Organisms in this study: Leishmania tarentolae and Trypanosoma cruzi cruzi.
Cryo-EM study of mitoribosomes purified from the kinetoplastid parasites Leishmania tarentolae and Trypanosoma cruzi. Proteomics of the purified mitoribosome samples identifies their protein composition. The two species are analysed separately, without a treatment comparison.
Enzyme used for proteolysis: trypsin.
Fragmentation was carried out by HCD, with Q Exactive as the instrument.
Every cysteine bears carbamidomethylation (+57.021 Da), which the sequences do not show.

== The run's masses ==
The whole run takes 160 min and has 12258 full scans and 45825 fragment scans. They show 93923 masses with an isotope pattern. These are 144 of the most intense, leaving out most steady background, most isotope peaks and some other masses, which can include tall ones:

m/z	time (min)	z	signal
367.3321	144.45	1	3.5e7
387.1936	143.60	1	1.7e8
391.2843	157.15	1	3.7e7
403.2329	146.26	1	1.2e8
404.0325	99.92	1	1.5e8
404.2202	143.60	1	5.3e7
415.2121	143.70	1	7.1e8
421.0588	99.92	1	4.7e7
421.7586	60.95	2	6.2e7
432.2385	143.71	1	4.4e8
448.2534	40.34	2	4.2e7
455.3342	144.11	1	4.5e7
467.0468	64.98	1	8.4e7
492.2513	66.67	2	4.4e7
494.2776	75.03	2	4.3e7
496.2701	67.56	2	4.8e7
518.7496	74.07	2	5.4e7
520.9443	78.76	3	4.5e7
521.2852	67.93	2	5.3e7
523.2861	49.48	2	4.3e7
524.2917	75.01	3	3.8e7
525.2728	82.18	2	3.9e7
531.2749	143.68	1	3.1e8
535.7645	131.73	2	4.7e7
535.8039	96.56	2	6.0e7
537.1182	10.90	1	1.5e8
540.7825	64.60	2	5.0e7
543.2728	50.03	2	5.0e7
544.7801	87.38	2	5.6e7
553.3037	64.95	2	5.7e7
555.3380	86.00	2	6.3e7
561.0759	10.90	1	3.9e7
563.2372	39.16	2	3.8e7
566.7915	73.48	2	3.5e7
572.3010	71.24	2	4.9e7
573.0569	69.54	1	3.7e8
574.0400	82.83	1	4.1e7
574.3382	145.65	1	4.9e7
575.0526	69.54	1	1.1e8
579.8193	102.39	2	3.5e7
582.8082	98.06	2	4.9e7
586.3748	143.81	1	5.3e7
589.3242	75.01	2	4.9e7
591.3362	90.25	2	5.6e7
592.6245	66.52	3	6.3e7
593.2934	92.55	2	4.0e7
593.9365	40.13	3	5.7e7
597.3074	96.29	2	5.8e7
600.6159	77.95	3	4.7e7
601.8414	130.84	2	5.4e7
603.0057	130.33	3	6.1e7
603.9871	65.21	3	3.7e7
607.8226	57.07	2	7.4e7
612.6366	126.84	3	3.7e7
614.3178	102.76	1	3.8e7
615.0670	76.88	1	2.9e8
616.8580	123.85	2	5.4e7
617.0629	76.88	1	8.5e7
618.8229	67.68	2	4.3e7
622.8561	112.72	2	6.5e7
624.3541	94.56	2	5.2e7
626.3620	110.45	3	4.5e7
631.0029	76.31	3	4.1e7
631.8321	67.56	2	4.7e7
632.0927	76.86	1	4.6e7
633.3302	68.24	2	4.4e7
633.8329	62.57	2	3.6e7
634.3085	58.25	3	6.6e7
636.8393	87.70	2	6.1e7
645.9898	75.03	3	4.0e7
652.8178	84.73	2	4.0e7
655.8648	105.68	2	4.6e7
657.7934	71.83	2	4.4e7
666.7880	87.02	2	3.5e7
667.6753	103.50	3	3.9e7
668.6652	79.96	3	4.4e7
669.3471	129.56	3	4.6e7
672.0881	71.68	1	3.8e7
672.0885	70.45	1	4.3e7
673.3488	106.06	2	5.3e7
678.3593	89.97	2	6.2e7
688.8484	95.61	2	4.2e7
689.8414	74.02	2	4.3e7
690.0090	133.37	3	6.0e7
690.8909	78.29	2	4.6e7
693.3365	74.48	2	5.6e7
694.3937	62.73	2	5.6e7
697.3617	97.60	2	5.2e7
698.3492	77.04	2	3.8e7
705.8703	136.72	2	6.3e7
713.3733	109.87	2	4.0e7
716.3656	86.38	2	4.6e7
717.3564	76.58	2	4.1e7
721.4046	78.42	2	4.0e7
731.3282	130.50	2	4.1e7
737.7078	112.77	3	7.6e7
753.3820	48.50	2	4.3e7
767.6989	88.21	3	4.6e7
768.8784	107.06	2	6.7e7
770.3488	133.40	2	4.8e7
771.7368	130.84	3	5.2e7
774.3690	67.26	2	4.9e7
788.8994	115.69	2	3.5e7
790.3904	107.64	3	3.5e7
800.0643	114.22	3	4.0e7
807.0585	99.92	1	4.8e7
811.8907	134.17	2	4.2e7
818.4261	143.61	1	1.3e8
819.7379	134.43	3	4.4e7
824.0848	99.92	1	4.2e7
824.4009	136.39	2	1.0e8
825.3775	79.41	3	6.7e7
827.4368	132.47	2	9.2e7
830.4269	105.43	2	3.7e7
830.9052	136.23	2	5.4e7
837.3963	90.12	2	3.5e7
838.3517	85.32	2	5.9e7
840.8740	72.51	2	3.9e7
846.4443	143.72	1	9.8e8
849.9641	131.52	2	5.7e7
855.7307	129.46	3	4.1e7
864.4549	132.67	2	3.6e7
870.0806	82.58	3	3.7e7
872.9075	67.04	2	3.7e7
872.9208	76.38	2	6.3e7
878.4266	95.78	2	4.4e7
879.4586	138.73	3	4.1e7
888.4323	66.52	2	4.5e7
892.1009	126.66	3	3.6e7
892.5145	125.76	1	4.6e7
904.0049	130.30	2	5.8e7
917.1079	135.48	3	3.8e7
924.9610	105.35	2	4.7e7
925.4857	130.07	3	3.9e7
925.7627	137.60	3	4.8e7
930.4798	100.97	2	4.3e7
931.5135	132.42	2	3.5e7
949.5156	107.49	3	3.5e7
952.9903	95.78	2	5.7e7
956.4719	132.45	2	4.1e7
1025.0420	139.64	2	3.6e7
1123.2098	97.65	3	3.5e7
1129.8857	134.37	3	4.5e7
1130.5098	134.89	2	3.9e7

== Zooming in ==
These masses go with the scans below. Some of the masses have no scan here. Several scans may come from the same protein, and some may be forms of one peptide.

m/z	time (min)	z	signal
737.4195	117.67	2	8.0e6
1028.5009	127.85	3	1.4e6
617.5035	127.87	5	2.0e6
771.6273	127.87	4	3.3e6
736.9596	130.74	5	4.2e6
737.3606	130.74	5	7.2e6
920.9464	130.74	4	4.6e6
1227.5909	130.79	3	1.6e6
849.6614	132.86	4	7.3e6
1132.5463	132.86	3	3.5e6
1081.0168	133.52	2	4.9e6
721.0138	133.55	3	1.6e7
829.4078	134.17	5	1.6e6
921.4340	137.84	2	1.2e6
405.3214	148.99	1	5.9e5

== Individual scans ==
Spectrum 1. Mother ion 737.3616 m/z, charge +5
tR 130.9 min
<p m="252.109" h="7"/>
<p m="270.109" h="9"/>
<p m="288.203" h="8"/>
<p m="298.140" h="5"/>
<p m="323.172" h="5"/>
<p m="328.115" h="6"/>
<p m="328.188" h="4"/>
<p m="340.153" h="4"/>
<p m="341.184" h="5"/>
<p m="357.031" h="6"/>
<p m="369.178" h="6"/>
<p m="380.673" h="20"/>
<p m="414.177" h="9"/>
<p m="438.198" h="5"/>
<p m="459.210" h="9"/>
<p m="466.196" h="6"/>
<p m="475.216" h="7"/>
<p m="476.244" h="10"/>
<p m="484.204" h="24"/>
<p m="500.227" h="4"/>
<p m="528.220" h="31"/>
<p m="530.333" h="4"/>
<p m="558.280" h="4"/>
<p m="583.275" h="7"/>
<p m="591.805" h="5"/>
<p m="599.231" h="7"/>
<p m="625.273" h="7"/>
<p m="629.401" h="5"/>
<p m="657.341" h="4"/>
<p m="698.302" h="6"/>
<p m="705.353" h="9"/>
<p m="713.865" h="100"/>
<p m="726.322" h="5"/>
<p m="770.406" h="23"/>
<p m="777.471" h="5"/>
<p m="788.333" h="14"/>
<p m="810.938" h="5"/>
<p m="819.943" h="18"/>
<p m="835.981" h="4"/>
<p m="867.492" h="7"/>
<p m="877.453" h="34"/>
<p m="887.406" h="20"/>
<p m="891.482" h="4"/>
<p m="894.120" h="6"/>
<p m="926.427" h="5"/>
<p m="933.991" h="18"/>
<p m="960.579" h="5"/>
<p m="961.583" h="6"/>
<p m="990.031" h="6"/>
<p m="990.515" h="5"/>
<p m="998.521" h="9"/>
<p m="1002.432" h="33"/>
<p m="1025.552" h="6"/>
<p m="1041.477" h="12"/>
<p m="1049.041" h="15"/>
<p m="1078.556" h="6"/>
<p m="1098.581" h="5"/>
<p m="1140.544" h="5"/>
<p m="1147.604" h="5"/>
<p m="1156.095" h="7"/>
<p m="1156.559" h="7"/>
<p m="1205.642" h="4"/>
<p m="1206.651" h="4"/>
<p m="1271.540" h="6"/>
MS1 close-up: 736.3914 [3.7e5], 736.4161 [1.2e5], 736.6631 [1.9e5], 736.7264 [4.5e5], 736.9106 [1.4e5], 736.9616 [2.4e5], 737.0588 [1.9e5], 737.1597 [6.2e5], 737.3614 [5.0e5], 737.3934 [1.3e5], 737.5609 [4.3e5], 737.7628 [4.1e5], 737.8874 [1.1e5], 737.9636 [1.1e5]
Proposed sequence: FEHNPYVDPDGVDVTELDVLPFNTHEQIRER isolated at M+2
Reliability: almost certain, 99%
Source protein: Uncharacterized protein (LtaPh_2117000, A0A640KFB9)
Peaks accounted for: y7+++ 323.172 | y9++ 591.805 | y11++ 713.865 | y11+++ 476.244 | y12++ 770.406 | y13++ 819.943 | y14++ 877.453 | y15++ 933.991 | y16++ 998.521 | y17++ 1049.041 | y18++ 1098.581 | y19++ 1156.095 | y20++ 1205.642 | b3 414.177 | b4 528.220 | b5 625.273 | b6 788.333 | b7 887.406 | b8 1002.432 | b11 1271.540 | y11-NH3++ 705.353 | y13-H2O++ 810.938 | a4 500.227 | HN internal 252.109 | PDG internal 270.109 | DPD internal 328.115 | LDV internal 328.188 | PDGV internal 369.178 | TELD internal 459.210 | PYVD internal 475.216 | PDGVD internal 484.204 | PDGVDV internal 583.275 | PFNTHE internal 726.322

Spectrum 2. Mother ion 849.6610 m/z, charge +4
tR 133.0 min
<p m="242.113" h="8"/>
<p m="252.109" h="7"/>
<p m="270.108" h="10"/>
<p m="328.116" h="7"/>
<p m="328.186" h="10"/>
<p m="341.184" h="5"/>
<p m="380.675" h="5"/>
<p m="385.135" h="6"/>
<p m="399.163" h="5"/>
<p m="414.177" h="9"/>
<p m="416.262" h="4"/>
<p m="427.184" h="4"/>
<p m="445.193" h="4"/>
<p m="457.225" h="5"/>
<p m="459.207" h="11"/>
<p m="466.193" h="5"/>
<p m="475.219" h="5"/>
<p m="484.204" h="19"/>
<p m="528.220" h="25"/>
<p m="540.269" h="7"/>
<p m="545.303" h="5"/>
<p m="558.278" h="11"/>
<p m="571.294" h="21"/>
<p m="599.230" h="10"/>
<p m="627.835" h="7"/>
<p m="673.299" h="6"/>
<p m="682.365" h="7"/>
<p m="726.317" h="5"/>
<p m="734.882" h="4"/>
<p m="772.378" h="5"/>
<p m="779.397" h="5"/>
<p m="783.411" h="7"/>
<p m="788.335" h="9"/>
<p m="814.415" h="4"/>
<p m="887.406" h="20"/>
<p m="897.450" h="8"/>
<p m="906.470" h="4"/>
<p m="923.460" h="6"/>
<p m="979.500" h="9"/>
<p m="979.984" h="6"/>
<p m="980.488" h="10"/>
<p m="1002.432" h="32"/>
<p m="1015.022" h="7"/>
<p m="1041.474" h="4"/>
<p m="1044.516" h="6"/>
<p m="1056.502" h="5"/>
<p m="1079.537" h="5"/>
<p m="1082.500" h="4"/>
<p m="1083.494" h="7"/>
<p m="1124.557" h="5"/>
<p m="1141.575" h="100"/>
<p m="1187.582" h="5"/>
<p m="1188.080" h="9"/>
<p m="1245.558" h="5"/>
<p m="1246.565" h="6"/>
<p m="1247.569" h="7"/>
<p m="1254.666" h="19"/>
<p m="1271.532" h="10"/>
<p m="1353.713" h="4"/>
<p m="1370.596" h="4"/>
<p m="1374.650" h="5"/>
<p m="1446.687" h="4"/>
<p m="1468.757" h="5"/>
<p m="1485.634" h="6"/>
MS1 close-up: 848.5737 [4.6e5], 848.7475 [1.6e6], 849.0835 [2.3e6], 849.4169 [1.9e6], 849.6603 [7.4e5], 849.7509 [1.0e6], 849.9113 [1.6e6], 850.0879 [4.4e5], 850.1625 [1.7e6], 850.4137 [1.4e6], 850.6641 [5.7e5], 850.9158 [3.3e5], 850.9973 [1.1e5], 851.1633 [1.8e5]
Proposed sequence: FEHNPYVDPDGVDVTELDVLPFNTHEQIR
Reliability: almost certain, 99%
Source protein: Uncharacterized protein (LtaPh_2117000, A0A640KFB9)
Peaks accounted for: y3 416.262 | y4 545.303 | y5 682.365 | y6 783.411 | y7 897.450 | y8 1044.516 | y9 1141.575 | y9++ 571.294 | y10 1254.666 | y10++ 627.835 | y11 1353.713 | y12 1468.757 | y12++ 734.882 | y15++ 906.470 | b3 414.177 | b4 528.220 | b6 788.335 | b7 887.406 | b8 1002.432 | b11 1271.532 | b12 1370.596 | b13 1485.634 | y9-NH3 1124.557 | HN internal 252.109 | PDG internal 270.108 | DPD internal 328.116 | LDV internal 328.186 | DPDG internal 385.135 | VDPD internal 427.184 | DVTE internal 445.193 | TELD internal 459.207 | PYVD internal 475.219 | PDGVD internal 484.204 | PFNTHE internal 726.317

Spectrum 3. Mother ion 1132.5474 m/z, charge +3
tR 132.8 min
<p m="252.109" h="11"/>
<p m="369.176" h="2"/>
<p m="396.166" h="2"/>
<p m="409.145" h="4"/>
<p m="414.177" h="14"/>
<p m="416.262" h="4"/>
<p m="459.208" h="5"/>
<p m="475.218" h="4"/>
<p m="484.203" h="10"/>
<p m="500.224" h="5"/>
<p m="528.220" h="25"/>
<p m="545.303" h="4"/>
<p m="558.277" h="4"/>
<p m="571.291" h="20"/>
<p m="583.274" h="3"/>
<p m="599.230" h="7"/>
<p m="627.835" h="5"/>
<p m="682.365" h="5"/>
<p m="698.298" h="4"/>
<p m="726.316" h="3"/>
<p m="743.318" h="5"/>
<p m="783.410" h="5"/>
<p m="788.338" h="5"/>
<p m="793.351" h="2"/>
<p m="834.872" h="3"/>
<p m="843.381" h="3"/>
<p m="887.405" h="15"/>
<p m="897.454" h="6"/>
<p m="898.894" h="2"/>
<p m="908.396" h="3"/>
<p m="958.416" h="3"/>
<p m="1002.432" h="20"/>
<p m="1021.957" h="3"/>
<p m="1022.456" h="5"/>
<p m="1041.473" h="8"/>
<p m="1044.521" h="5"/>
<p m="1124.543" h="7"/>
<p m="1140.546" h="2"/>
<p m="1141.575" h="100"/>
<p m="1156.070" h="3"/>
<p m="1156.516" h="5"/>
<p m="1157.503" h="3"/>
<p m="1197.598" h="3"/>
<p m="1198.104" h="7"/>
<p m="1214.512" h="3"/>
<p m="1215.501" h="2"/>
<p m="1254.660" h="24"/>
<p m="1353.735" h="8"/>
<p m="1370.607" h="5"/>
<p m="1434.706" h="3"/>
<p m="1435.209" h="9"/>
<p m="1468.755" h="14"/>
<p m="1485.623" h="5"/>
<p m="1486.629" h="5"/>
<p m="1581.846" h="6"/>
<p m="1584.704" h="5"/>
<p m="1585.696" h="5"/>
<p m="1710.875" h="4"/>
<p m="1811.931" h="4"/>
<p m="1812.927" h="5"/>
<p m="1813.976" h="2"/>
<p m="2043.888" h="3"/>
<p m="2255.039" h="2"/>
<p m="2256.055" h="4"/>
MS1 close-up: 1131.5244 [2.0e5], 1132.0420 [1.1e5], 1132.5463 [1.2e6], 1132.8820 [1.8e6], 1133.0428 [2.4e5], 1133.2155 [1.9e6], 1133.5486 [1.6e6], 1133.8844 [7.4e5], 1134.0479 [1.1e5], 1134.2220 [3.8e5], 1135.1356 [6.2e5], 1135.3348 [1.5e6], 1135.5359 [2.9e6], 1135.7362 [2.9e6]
The same neutral mass as scan 2, in a different charge state and at about the same time. Recurring here: that scan's y7, y8, y9, y9++, y10, y10++, y11 and y12.
Proposed sequence: FEHNPYVDPDGVDVTELDVLPFNTHEQIR
Reliability: almost certain, 99%
Source protein: Uncharacterized protein (LtaPh_2117000, A0A640KFB9)
Peaks accounted for: y3 416.262 | y4 545.303 | y5 682.365 | y6 783.410 | y7 897.454 | y8 1044.521 | y9 1141.575 | y9++ 571.291 | y10 1254.660 | y10++ 627.835 | y11 1353.735 | y12 1468.755 | y13 1581.846 | y14 1710.875 | y15 1811.931 | y21++ 1197.598 | y25++ 1434.706 | b3 414.177 | b4 528.220 | b6 788.338 | b7 887.405 | b8 1002.432 | b10 1214.512 | b12 1370.607 | b13 1485.623 | b13++ 743.318 | b14 1584.704 | b15++ 843.381 | b18++ 1021.957 | b20 2255.039 | y9-NH3 1124.543 | b3-H2O 396.166 | b16-H2O++ 898.894 | a4 500.224 | HN internal 252.109 | PDGV internal 369.176 | TELD internal 459.208 | PYVD internal 475.218 | PDGVD internal 484.203 | PDGVDV internal 583.274 | PFNTHE internal 726.316 | b18++ 13C 1022.456 | y21++ 13C 1198.104 | y25++ 13C 1435.209 | b13 13C 1486.629 | b14 13C 1585.696 | y15 13C 1812.927 | b20 13C 2256.055

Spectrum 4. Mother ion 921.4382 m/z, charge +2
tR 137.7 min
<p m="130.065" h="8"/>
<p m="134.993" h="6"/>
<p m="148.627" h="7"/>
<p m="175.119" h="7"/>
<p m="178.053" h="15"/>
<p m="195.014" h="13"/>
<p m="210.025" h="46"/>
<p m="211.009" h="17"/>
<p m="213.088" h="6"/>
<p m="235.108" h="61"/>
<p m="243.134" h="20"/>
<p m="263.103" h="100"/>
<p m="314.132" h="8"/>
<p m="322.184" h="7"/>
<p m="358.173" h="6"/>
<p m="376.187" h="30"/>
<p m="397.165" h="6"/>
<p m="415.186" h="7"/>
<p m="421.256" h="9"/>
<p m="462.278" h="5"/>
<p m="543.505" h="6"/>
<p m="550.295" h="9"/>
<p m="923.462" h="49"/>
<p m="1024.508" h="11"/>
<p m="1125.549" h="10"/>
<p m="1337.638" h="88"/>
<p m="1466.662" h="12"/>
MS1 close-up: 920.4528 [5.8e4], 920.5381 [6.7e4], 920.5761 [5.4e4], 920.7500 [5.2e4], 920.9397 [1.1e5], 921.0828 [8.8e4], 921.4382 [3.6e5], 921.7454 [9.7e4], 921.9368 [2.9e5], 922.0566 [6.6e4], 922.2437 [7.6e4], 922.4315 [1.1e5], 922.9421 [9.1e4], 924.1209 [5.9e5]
Proposed sequence: DFIEPDTTPFEEVFR
Reliability: almost certain, 99%
Source protein: Uncharacterized protein (LtaPh_2117000, A0A640KFB9)
Peaks accounted for: y1 175.119 | y2 322.184 | y3 421.256 | y4 550.295 | y7 923.462 | y8 1024.508 | y9 1125.549 | y11 1337.638 | y12 1466.662 | b2 263.103 | b3 376.187 | b3-H2O 358.173 | a2 235.108 | PD internal 213.088 | IE internal 243.134 | PDT internal 314.132

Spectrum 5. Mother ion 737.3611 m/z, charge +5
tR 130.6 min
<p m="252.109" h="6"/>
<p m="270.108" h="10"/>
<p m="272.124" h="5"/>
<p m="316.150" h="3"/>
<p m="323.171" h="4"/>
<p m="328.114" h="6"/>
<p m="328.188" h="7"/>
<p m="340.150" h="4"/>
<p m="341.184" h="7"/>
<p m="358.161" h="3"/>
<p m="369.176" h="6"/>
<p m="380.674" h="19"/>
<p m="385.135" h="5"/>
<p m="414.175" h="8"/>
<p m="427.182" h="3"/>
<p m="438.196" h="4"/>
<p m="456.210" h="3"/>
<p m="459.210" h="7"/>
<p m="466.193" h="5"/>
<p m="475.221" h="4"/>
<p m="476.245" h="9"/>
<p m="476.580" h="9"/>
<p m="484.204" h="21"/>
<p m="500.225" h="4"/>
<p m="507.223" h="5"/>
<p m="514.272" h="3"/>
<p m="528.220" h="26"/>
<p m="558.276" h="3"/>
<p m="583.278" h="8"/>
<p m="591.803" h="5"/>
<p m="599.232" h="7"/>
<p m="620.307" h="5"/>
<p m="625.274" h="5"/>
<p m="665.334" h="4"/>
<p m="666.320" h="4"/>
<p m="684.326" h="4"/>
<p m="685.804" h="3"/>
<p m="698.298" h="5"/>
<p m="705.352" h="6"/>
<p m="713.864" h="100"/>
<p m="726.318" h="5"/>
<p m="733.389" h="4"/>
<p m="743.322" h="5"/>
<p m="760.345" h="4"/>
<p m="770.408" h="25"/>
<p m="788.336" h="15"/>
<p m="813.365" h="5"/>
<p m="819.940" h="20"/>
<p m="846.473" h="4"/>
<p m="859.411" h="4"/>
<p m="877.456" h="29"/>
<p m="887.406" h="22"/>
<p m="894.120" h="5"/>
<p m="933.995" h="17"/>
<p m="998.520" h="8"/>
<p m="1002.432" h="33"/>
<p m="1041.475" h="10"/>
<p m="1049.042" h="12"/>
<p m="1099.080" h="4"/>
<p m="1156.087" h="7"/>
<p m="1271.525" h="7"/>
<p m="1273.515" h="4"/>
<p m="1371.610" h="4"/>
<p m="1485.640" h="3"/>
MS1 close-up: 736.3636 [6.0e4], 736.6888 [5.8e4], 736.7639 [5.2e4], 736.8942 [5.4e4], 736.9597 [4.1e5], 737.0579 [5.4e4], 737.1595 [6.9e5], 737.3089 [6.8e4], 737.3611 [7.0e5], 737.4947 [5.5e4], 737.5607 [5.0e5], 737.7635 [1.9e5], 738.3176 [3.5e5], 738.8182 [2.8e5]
Proposed sequence: FEHNPYVDPDGVDVTELDVLPFNTHEQIRER isolated at M+2
Reliability: almost certain, 99%
Source protein: Uncharacterized protein (LtaPh_2117000, A0A640KFB9)
Peaks accounted for: y7+++ 323.171 | y9++ 591.803 | y10++ 665.334 | y11++ 713.864 | y11+++ 476.245 | y12++ 770.408 | y13++ 819.940 | y14++ 877.456 | y15++ 933.995 | y16++ 998.520 | y17++ 1049.042 | y19++ 1156.087 | b3 414.175 | b4 528.220 | b5 625.274 | b6 788.336 | b7 887.406 | b8 1002.432 | b11 1271.525 | b12++ 685.804 | b13 1485.640 | b13++ 743.322 | y11-NH3++ 705.352 | a4 500.225 | a6 760.345 | a7 859.411 | HN internal 252.109 | PDG internal 270.108 | DGV internal 272.124 | DVT internal 316.150 | DPD internal 328.114 | LDV internal 328.188 | ELD-H2O internal 340.150 | ELD internal 358.161 | PDGV internal 369.176 | DPDG internal 385.135 | VDPD internal 427.182 | TELD internal 459.210 | PYVD internal 475.221 | PDGVD internal 484.204 | PFNTHE internal 726.318 | y11+++ 13C 476.580

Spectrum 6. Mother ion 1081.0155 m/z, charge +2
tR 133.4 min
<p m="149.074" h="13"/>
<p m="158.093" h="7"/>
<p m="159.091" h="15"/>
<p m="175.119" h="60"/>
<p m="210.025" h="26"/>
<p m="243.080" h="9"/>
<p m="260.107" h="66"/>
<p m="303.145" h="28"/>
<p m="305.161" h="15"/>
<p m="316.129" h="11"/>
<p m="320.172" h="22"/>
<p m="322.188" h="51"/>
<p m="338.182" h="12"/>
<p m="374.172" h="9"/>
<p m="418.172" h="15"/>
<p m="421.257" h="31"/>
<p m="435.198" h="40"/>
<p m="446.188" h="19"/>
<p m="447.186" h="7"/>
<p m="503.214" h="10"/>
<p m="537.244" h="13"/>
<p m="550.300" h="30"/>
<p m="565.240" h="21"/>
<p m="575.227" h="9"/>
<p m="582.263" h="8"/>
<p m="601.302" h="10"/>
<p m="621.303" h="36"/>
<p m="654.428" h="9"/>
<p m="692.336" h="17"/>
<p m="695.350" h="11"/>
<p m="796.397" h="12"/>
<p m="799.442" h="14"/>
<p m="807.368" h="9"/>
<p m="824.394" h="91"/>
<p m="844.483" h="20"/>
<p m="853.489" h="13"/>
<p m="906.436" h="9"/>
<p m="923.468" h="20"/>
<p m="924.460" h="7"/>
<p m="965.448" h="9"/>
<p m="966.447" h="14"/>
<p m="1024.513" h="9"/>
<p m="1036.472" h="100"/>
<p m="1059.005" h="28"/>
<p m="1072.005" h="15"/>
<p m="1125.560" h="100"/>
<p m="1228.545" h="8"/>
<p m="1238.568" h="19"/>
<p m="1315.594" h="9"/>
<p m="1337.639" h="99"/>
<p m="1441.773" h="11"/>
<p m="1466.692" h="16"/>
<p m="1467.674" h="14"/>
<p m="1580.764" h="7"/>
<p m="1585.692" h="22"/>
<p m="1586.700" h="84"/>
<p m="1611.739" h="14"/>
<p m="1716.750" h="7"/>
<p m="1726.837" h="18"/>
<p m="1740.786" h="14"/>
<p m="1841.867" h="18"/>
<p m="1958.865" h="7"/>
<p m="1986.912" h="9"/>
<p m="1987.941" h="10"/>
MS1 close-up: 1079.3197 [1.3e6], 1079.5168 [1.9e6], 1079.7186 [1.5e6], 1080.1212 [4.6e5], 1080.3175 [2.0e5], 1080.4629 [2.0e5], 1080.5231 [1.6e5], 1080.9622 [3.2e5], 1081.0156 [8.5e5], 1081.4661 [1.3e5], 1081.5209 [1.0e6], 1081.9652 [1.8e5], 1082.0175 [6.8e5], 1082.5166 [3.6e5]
Against scan 4, this peptide measures about 319.15 Da heavier. Shared peaks include scan 4's y2, y3, y4, y7, y8, y9, y11 and y12. Moved by the same mass: that scan's b2 to 582.263 (b4 here), b3 to 695.350 (b5 here).
Proposed sequence: YRDFIEPDTTPFEEVFR
Reliability: almost certain, 99%
Source protein: Uncharacterized protein (LtaPh_2117000, A0A640KFB9)
Peaks accounted for: y1 175.119 | y2 322.188 | y3 421.257 | y4 550.300 | y7 923.468 | y8 1024.513 | y9 1125.560 | y11 1337.639 | y12 1466.692 | y14 1726.837 | y15 1841.867 | b2 320.172 | b3 435.198 | b4 582.263 | b5 695.350 | b6 824.394 | b8 1036.472 | b10 1238.568 | b13 1611.739 | b14 1740.786 | b16 1986.912 | y1-NH3 158.093 | y2-NH3 305.161 | y7-NH3 906.436 | b2-NH3 303.145 | b3-NH3 418.172 | b4-NH3 565.240 | b6-NH3 807.368 | a6 796.397 | p-H2O++ 1072.005 | PFE internal 374.172 | PFEE internal 503.214
Further peaks fit a co-eluting peptide: MQWEPSSSFDCLAPSDFR, charge 2, m/z 1080.46; its peaks: b2 260.107 | b3 446.188 | b4 575.227 | y5 621.303 | y6 692.336 | y8 965.448 | y14 1585.692

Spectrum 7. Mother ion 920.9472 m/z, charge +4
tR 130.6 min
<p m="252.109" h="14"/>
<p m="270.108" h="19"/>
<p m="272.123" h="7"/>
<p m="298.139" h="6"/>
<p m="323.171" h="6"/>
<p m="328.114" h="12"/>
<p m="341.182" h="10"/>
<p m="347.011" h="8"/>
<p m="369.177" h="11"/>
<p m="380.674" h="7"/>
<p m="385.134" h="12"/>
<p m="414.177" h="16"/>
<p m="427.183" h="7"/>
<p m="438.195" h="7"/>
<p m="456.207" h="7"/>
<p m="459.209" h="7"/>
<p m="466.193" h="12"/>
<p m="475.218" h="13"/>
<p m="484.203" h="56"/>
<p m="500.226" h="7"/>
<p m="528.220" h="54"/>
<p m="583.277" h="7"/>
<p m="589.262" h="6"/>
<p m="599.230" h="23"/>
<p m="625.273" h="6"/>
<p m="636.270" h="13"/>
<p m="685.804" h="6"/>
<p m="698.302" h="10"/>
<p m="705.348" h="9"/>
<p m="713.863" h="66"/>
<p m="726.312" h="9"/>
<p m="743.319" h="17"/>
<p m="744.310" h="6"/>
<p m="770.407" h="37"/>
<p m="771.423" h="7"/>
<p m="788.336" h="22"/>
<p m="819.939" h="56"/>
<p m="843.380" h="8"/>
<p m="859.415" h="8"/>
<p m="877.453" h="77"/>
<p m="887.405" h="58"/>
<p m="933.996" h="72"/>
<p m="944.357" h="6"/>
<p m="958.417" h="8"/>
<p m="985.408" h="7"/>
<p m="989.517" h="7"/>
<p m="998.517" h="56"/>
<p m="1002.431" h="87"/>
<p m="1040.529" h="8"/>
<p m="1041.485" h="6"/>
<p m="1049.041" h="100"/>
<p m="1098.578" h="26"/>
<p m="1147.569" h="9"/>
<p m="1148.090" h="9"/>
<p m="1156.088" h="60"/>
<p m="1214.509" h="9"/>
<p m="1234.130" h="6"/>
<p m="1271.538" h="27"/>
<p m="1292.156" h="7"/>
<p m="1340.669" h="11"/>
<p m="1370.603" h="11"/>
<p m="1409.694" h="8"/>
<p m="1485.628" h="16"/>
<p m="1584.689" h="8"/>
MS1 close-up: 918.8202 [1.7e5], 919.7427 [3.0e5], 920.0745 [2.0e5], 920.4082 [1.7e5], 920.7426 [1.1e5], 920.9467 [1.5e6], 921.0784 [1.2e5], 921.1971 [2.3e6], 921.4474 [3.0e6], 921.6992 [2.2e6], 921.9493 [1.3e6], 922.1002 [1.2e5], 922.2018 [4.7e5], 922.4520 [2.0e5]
Compared with scan 3, the neutral mass is about 285.14 Da heavier. Shared peaks include scan 3's b7, b8, b10, b12, b13, b13++, b14 and b15++. Shifted by that mass, divided by the ion's charge: scan 3's y9++ to 713.863 (y11++ here), y10++ to 770.407 (y12++ here).
Proposed sequence: FEHNPYVDPDGVDVTELDVLPFNTHEQIRER
Reliability: almost certain, 99%
Source protein: Uncharacterized protein (LtaPh_2117000, A0A640KFB9)
Peaks accounted for: y7+++ 323.171 | y11++ 713.863 | y12++ 770.407 | y13++ 819.939 | y14++ 877.453 | y15++ 933.996 | y16++ 998.517 | y17++ 1049.041 | y18++ 1098.578 | y19++ 1156.088 | y21++ 1234.130 | b3 414.177 | b4 528.220 | b5 625.273 | b6 788.336 | b7 887.405 | b8 1002.431 | b10 1214.509 | b11 1271.538 | b11++ 636.270 | b12 1370.603 | b12++ 685.804 | b13 1485.628 | b13++ 743.319 | b14 1584.689 | b15++ 843.380 | y11-NH3 1409.694 | y11-NH3++ 705.348 | y16-H2O++ 989.517 | y17-NH3++ 1040.529 | y19-NH3++ 1147.569 | b8-NH3 985.408 | a4 500.226 | a7 859.415 | HN internal 252.109 | PDG internal 270.108 | DGV internal 272.123 | DPD internal 328.114 | PDGV internal 369.177 | DPDG internal 385.134 | VDPD internal 427.183 | TELD internal 459.209 | PYVD internal 475.218 | PDGVD internal 484.203

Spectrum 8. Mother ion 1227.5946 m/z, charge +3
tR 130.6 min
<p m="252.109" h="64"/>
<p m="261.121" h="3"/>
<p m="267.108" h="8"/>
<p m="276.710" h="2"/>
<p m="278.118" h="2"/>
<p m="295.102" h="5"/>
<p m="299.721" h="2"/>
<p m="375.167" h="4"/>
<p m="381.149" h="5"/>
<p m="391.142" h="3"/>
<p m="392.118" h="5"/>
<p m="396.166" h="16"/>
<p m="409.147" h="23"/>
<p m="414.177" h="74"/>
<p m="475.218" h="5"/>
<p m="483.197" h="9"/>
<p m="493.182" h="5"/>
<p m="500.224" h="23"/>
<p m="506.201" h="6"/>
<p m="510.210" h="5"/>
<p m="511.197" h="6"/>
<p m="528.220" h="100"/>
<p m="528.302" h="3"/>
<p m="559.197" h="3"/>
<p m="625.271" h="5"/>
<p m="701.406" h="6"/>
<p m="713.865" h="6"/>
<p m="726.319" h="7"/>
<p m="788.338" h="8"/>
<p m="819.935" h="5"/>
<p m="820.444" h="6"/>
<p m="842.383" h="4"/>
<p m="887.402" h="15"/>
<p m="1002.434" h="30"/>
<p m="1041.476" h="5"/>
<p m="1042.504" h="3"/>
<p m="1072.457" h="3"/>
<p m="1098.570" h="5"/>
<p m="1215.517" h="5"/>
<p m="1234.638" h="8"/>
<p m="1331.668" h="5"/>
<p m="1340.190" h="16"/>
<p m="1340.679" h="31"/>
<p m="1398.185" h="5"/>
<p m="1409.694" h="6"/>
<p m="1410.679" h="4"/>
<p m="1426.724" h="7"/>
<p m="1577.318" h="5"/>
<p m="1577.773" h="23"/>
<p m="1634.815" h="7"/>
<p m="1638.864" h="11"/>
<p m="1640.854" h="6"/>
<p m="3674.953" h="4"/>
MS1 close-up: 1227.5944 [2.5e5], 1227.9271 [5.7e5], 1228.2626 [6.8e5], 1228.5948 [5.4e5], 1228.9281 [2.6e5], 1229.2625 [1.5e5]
The same neutral mass as scan 7, in a different charge state and at about the same time. Shared peaks include scan 7's b4, b5, b6, b7, b8, y11++, y13++ and y18++.
Proposed sequence: FEHNPYVDPDGVDVTELDVLPFNTHEQIRER
Reliability: highly likely, 90%
Source protein: Uncharacterized protein (LtaPh_2117000, A0A640KFB9)
Peaks accounted for: y5 701.406 | y11 1426.724 | y11++ 713.865 | y13 1638.864 | y13++ 819.935 | y18++ 1098.570 | y23++ 1340.190 | b3 414.177 | b4 528.220 | b5 625.271 | b6 788.338 | b7 887.402 | b8 1002.434 | y11-NH3 1409.694 | y23-NH3++ 1331.668 | b3-H2O 396.166 | b4-H2O 510.210 | b4-NH3 511.197 | a4 500.224 | HN internal 252.109 | PY internal 261.121 | EH internal 267.108 | NPY internal 375.167 | EHN internal 381.149 | PYVD internal 475.218 | PFNTHE internal 726.319

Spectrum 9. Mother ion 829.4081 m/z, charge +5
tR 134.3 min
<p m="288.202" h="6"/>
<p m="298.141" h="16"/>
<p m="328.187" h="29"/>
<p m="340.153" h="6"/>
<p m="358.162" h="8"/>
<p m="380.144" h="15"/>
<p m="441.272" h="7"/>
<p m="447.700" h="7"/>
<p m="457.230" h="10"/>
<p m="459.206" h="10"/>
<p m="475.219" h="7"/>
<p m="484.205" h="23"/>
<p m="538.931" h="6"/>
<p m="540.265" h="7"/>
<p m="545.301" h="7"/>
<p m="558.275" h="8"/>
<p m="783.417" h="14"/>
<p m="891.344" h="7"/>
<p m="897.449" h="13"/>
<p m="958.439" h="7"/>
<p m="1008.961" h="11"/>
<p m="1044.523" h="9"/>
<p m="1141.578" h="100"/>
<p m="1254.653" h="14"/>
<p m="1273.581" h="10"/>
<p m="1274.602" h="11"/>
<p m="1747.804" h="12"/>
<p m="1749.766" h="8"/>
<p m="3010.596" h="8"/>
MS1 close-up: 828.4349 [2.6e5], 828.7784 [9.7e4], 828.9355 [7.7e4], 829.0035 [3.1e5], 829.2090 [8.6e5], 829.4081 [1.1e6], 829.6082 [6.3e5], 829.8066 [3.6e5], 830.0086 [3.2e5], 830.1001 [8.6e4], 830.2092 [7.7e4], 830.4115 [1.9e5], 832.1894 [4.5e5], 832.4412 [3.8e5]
Proposed sequence: TDYLPRFEHNPYVDPDGVDVTELDVLPFNTHEQIR isolated at M+2
Reliability: highly likely, 90%
Source protein: Uncharacterized protein (LtaPh_2117000, A0A640KFB9)
Peaks accounted for: y2 288.202 | y4 545.301 | y6 783.417 | y7 897.449 | y8 1044.523 | y9 1141.578 | y10 1254.653 | b3 380.144 | b10 1273.581 | b14 1747.804 | b17++ 1008.961 | b4-H2O 475.219 | LDV internal 328.187 | ELD internal 358.162 | LDVL internal 441.272 | ELDV internal 457.230 | TELD internal 459.206 | PDGVD internal 484.205

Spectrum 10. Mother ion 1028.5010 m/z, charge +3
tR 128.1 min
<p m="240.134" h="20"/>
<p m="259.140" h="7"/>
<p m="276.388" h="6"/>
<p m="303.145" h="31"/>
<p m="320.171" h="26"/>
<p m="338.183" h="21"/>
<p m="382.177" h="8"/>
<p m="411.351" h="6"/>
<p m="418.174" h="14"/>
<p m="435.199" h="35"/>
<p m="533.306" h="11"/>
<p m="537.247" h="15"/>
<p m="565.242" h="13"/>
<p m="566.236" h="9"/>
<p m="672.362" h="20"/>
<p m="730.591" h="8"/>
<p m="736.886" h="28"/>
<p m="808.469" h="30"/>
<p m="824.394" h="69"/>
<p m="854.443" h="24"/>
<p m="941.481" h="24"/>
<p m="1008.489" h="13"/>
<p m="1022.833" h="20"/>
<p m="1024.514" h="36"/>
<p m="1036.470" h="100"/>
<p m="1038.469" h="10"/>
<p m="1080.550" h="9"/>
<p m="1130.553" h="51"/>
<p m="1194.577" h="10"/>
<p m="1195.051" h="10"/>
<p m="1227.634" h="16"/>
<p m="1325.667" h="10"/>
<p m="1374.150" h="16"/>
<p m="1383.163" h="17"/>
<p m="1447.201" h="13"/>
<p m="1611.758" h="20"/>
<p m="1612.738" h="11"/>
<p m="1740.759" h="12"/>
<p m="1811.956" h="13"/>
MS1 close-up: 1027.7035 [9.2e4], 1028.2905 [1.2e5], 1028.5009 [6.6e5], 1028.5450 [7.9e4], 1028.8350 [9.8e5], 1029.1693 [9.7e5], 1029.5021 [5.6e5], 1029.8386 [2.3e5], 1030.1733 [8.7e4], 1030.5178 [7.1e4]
Compared with scan 6, this peptide measures about 922.46 Da heavier. Shared peaks include scan 6's b2, b3, b6, b8 and b14.
Proposed sequence: YRDFIEPDTTPFEEVFRSPSHGSLTR
Reliability: highly likely, 90%
Source protein: Uncharacterized protein (LtaPh_2117000, A0A640KFB9)
Peaks accounted for: y5 533.306 | y8 854.443 | y9 941.481 | y12++ 672.362 | y13++ 736.886 | y18++ 1024.514 | y20++ 1130.553 | b2 320.171 | b3 435.199 | b6 824.394 | b8 1036.470 | b14 1740.759 | y2-NH3 259.140 | y10-NH3 1080.550 | y11-NH3 1227.634 | y24-NH3++ 1374.150 | b2-NH3 303.145 | b3-NH3 418.174 | b4-NH3 565.242 | p-NH3+++ 1022.833

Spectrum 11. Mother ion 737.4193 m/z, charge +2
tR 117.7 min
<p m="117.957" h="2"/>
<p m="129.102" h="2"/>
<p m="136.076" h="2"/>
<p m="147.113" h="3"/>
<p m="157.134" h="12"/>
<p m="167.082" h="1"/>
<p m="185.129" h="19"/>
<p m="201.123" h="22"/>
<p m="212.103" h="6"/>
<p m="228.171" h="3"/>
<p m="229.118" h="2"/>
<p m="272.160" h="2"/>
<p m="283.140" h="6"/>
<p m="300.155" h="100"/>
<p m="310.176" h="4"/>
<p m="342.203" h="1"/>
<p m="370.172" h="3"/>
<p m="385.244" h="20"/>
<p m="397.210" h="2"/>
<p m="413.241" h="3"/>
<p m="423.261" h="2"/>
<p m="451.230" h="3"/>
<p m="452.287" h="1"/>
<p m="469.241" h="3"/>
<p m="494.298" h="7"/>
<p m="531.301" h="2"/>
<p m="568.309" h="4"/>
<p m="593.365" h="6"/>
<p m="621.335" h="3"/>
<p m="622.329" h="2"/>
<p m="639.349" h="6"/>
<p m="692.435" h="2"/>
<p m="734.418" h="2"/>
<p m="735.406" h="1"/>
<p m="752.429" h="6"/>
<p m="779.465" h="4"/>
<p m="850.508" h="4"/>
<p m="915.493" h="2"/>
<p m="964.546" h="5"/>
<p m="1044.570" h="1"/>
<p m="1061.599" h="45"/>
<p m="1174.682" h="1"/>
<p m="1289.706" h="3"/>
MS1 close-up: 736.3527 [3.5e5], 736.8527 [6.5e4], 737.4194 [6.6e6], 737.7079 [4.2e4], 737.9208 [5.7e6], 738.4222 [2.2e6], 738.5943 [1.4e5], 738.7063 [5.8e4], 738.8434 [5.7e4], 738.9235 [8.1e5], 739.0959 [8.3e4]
Proposed sequence: LADIPNASVVALYK
Reliability: almost certain, 99%
Source protein: Uncharacterized protein (LtaPh_2117000, A0A640KFB9)
Peaks accounted for: y1 147.113 | y2 310.176 | y3 423.261 | y4 494.298 | y5 593.365 | y6 692.435 | y7 779.465 | y8 850.508 | y9 964.546 | y10 1061.599 | y10++ 531.301 | y11 1174.682 | y12 1289.706 | b2 185.129 | b3 300.155 | b4 413.241 | y1-H2O 129.102 | y10-NH3 1044.570 | a2 157.134 | a3 272.160 | a4 385.244 | DI-CO internal 201.123 | PN internal 212.103 | DI internal 229.118 | PNA internal 283.140 | PNAS internal 370.172 | ADIP internal 397.210 | PNASV internal 469.241 | PNASVV internal 568.309 | imm(Y) 136.076

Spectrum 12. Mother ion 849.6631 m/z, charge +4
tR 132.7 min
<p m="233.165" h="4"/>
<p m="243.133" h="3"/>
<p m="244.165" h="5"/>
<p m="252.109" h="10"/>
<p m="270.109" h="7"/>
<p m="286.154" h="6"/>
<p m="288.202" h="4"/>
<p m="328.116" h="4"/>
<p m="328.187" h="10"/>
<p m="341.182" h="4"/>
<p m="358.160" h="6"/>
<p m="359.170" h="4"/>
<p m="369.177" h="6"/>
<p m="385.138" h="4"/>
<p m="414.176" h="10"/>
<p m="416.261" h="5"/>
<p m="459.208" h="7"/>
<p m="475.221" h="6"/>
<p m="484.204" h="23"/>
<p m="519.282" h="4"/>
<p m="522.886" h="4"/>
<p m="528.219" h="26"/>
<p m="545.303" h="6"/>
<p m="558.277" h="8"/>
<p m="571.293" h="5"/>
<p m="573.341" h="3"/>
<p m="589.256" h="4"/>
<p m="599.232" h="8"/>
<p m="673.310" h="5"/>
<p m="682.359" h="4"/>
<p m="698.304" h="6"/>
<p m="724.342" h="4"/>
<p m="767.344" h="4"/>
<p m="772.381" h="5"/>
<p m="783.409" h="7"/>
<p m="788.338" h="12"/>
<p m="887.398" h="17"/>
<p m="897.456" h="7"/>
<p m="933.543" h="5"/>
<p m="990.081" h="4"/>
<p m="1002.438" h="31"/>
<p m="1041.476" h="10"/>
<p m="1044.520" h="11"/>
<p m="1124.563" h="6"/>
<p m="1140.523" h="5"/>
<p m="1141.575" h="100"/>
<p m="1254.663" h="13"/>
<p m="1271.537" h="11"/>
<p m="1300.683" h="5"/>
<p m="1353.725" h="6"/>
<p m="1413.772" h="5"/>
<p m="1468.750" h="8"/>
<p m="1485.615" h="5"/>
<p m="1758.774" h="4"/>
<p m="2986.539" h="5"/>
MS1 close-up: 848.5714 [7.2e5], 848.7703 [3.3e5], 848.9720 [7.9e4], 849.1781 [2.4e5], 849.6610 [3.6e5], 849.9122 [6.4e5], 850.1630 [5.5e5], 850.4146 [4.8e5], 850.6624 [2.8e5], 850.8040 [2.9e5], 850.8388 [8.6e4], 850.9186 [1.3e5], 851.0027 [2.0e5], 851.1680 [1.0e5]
Same neutral mass as scan 3, in a different charge state and at about the same time. The peaks in common include scan 3's y6, y7, y8, y9, y9++, y10, y11 and y12.
Proposed sequence: FEHNPYVDPDGVDVTELDVLPFNTHEQIR
Reliability: almost certain, 99%
Source protein: Uncharacterized protein (LtaPh_2117000, A0A640KFB9)
Peaks accounted for: y2 288.202 | y3 416.261 | y4 545.303 | y5 682.359 | y6 783.409 | y7 897.456 | y8 1044.520 | y9 1141.575 | y9++ 571.293 | y10 1254.663 | y11 1353.725 | y12 1468.750 | b3 414.176 | b4 528.219 | b6 788.338 | b7 887.398 | b8 1002.438 | b11 1271.537 | b13 1485.615 | y9-NH3 1124.563 | EL internal 243.133 | HN internal 252.109 | PDG internal 270.109 | DPD internal 328.116 | LDV internal 328.187 | ELD internal 358.160 | PFN internal 359.170 | PDGV internal 369.177 | TELD internal 459.208 | PYVD internal 475.221 | PDGVD internal 484.204

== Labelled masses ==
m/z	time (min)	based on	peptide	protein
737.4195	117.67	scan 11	LADIPNASVVALYK	Uncharacterized protein (A0A640KFB9)
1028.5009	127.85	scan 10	YRDFIEPDTTPFEEVFRSPSHGSLTR	Uncharacterized protein (A0A640KFB9)
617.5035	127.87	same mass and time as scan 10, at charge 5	YRDFIEPDTTPFEEVFRSPSHGSLTR	Uncharacterized protein (A0A640KFB9)
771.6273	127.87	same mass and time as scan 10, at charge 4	YRDFIEPDTTPFEEVFRSPSHGSLTR	Uncharacterized protein (A0A640KFB9)
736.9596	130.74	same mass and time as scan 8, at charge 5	FEHNPYVDPDGVDVTELDVLPFNTHEQIRER	Uncharacterized protein (A0A640KFB9)
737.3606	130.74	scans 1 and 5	FEHNPYVDPDGVDVTELDVLPFNTHEQIRER isolated at M+2	Uncharacterized protein (A0A640KFB9)
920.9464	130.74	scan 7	FEHNPYVDPDGVDVTELDVLPFNTHEQIRER	Uncharacterized protein (A0A640KFB9)
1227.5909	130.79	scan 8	FEHNPYVDPDGVDVTELDVLPFNTHEQIRER	Uncharacterized protein (A0A640KFB9)
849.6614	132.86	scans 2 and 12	FEHNPYVDPDGVDVTELDVLPFNTHEQIR	Uncharacterized protein (A0A640KFB9)
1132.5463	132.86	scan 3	FEHNPYVDPDGVDVTELDVLPFNTHEQIR	Uncharacterized protein (A0A640KFB9)
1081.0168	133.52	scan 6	YRDFIEPDTTPFEEVFR	Uncharacterized protein (A0A640KFB9)
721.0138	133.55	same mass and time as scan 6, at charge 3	YRDFIEPDTTPFEEVFR	Uncharacterized protein (A0A640KFB9)
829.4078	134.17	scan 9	TDYLPRFEHNPYVDPDGVDVTELDVLPFNTHEQIR isolated at M+2	Uncharacterized protein (A0A640KFB9)
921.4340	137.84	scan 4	DFIEPDTTPFEEVFR	Uncharacterized protein (A0A640KFB9)
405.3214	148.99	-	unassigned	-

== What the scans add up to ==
- Scans 1, 2, 3, 4, 5, 6, 7, 8, 9, 10, 11 and 12: 7 peptides of Uncharacterized protein (LtaPh_2117000, A0A640KFB9). These scans cover residues 213-289 of its 544 residues.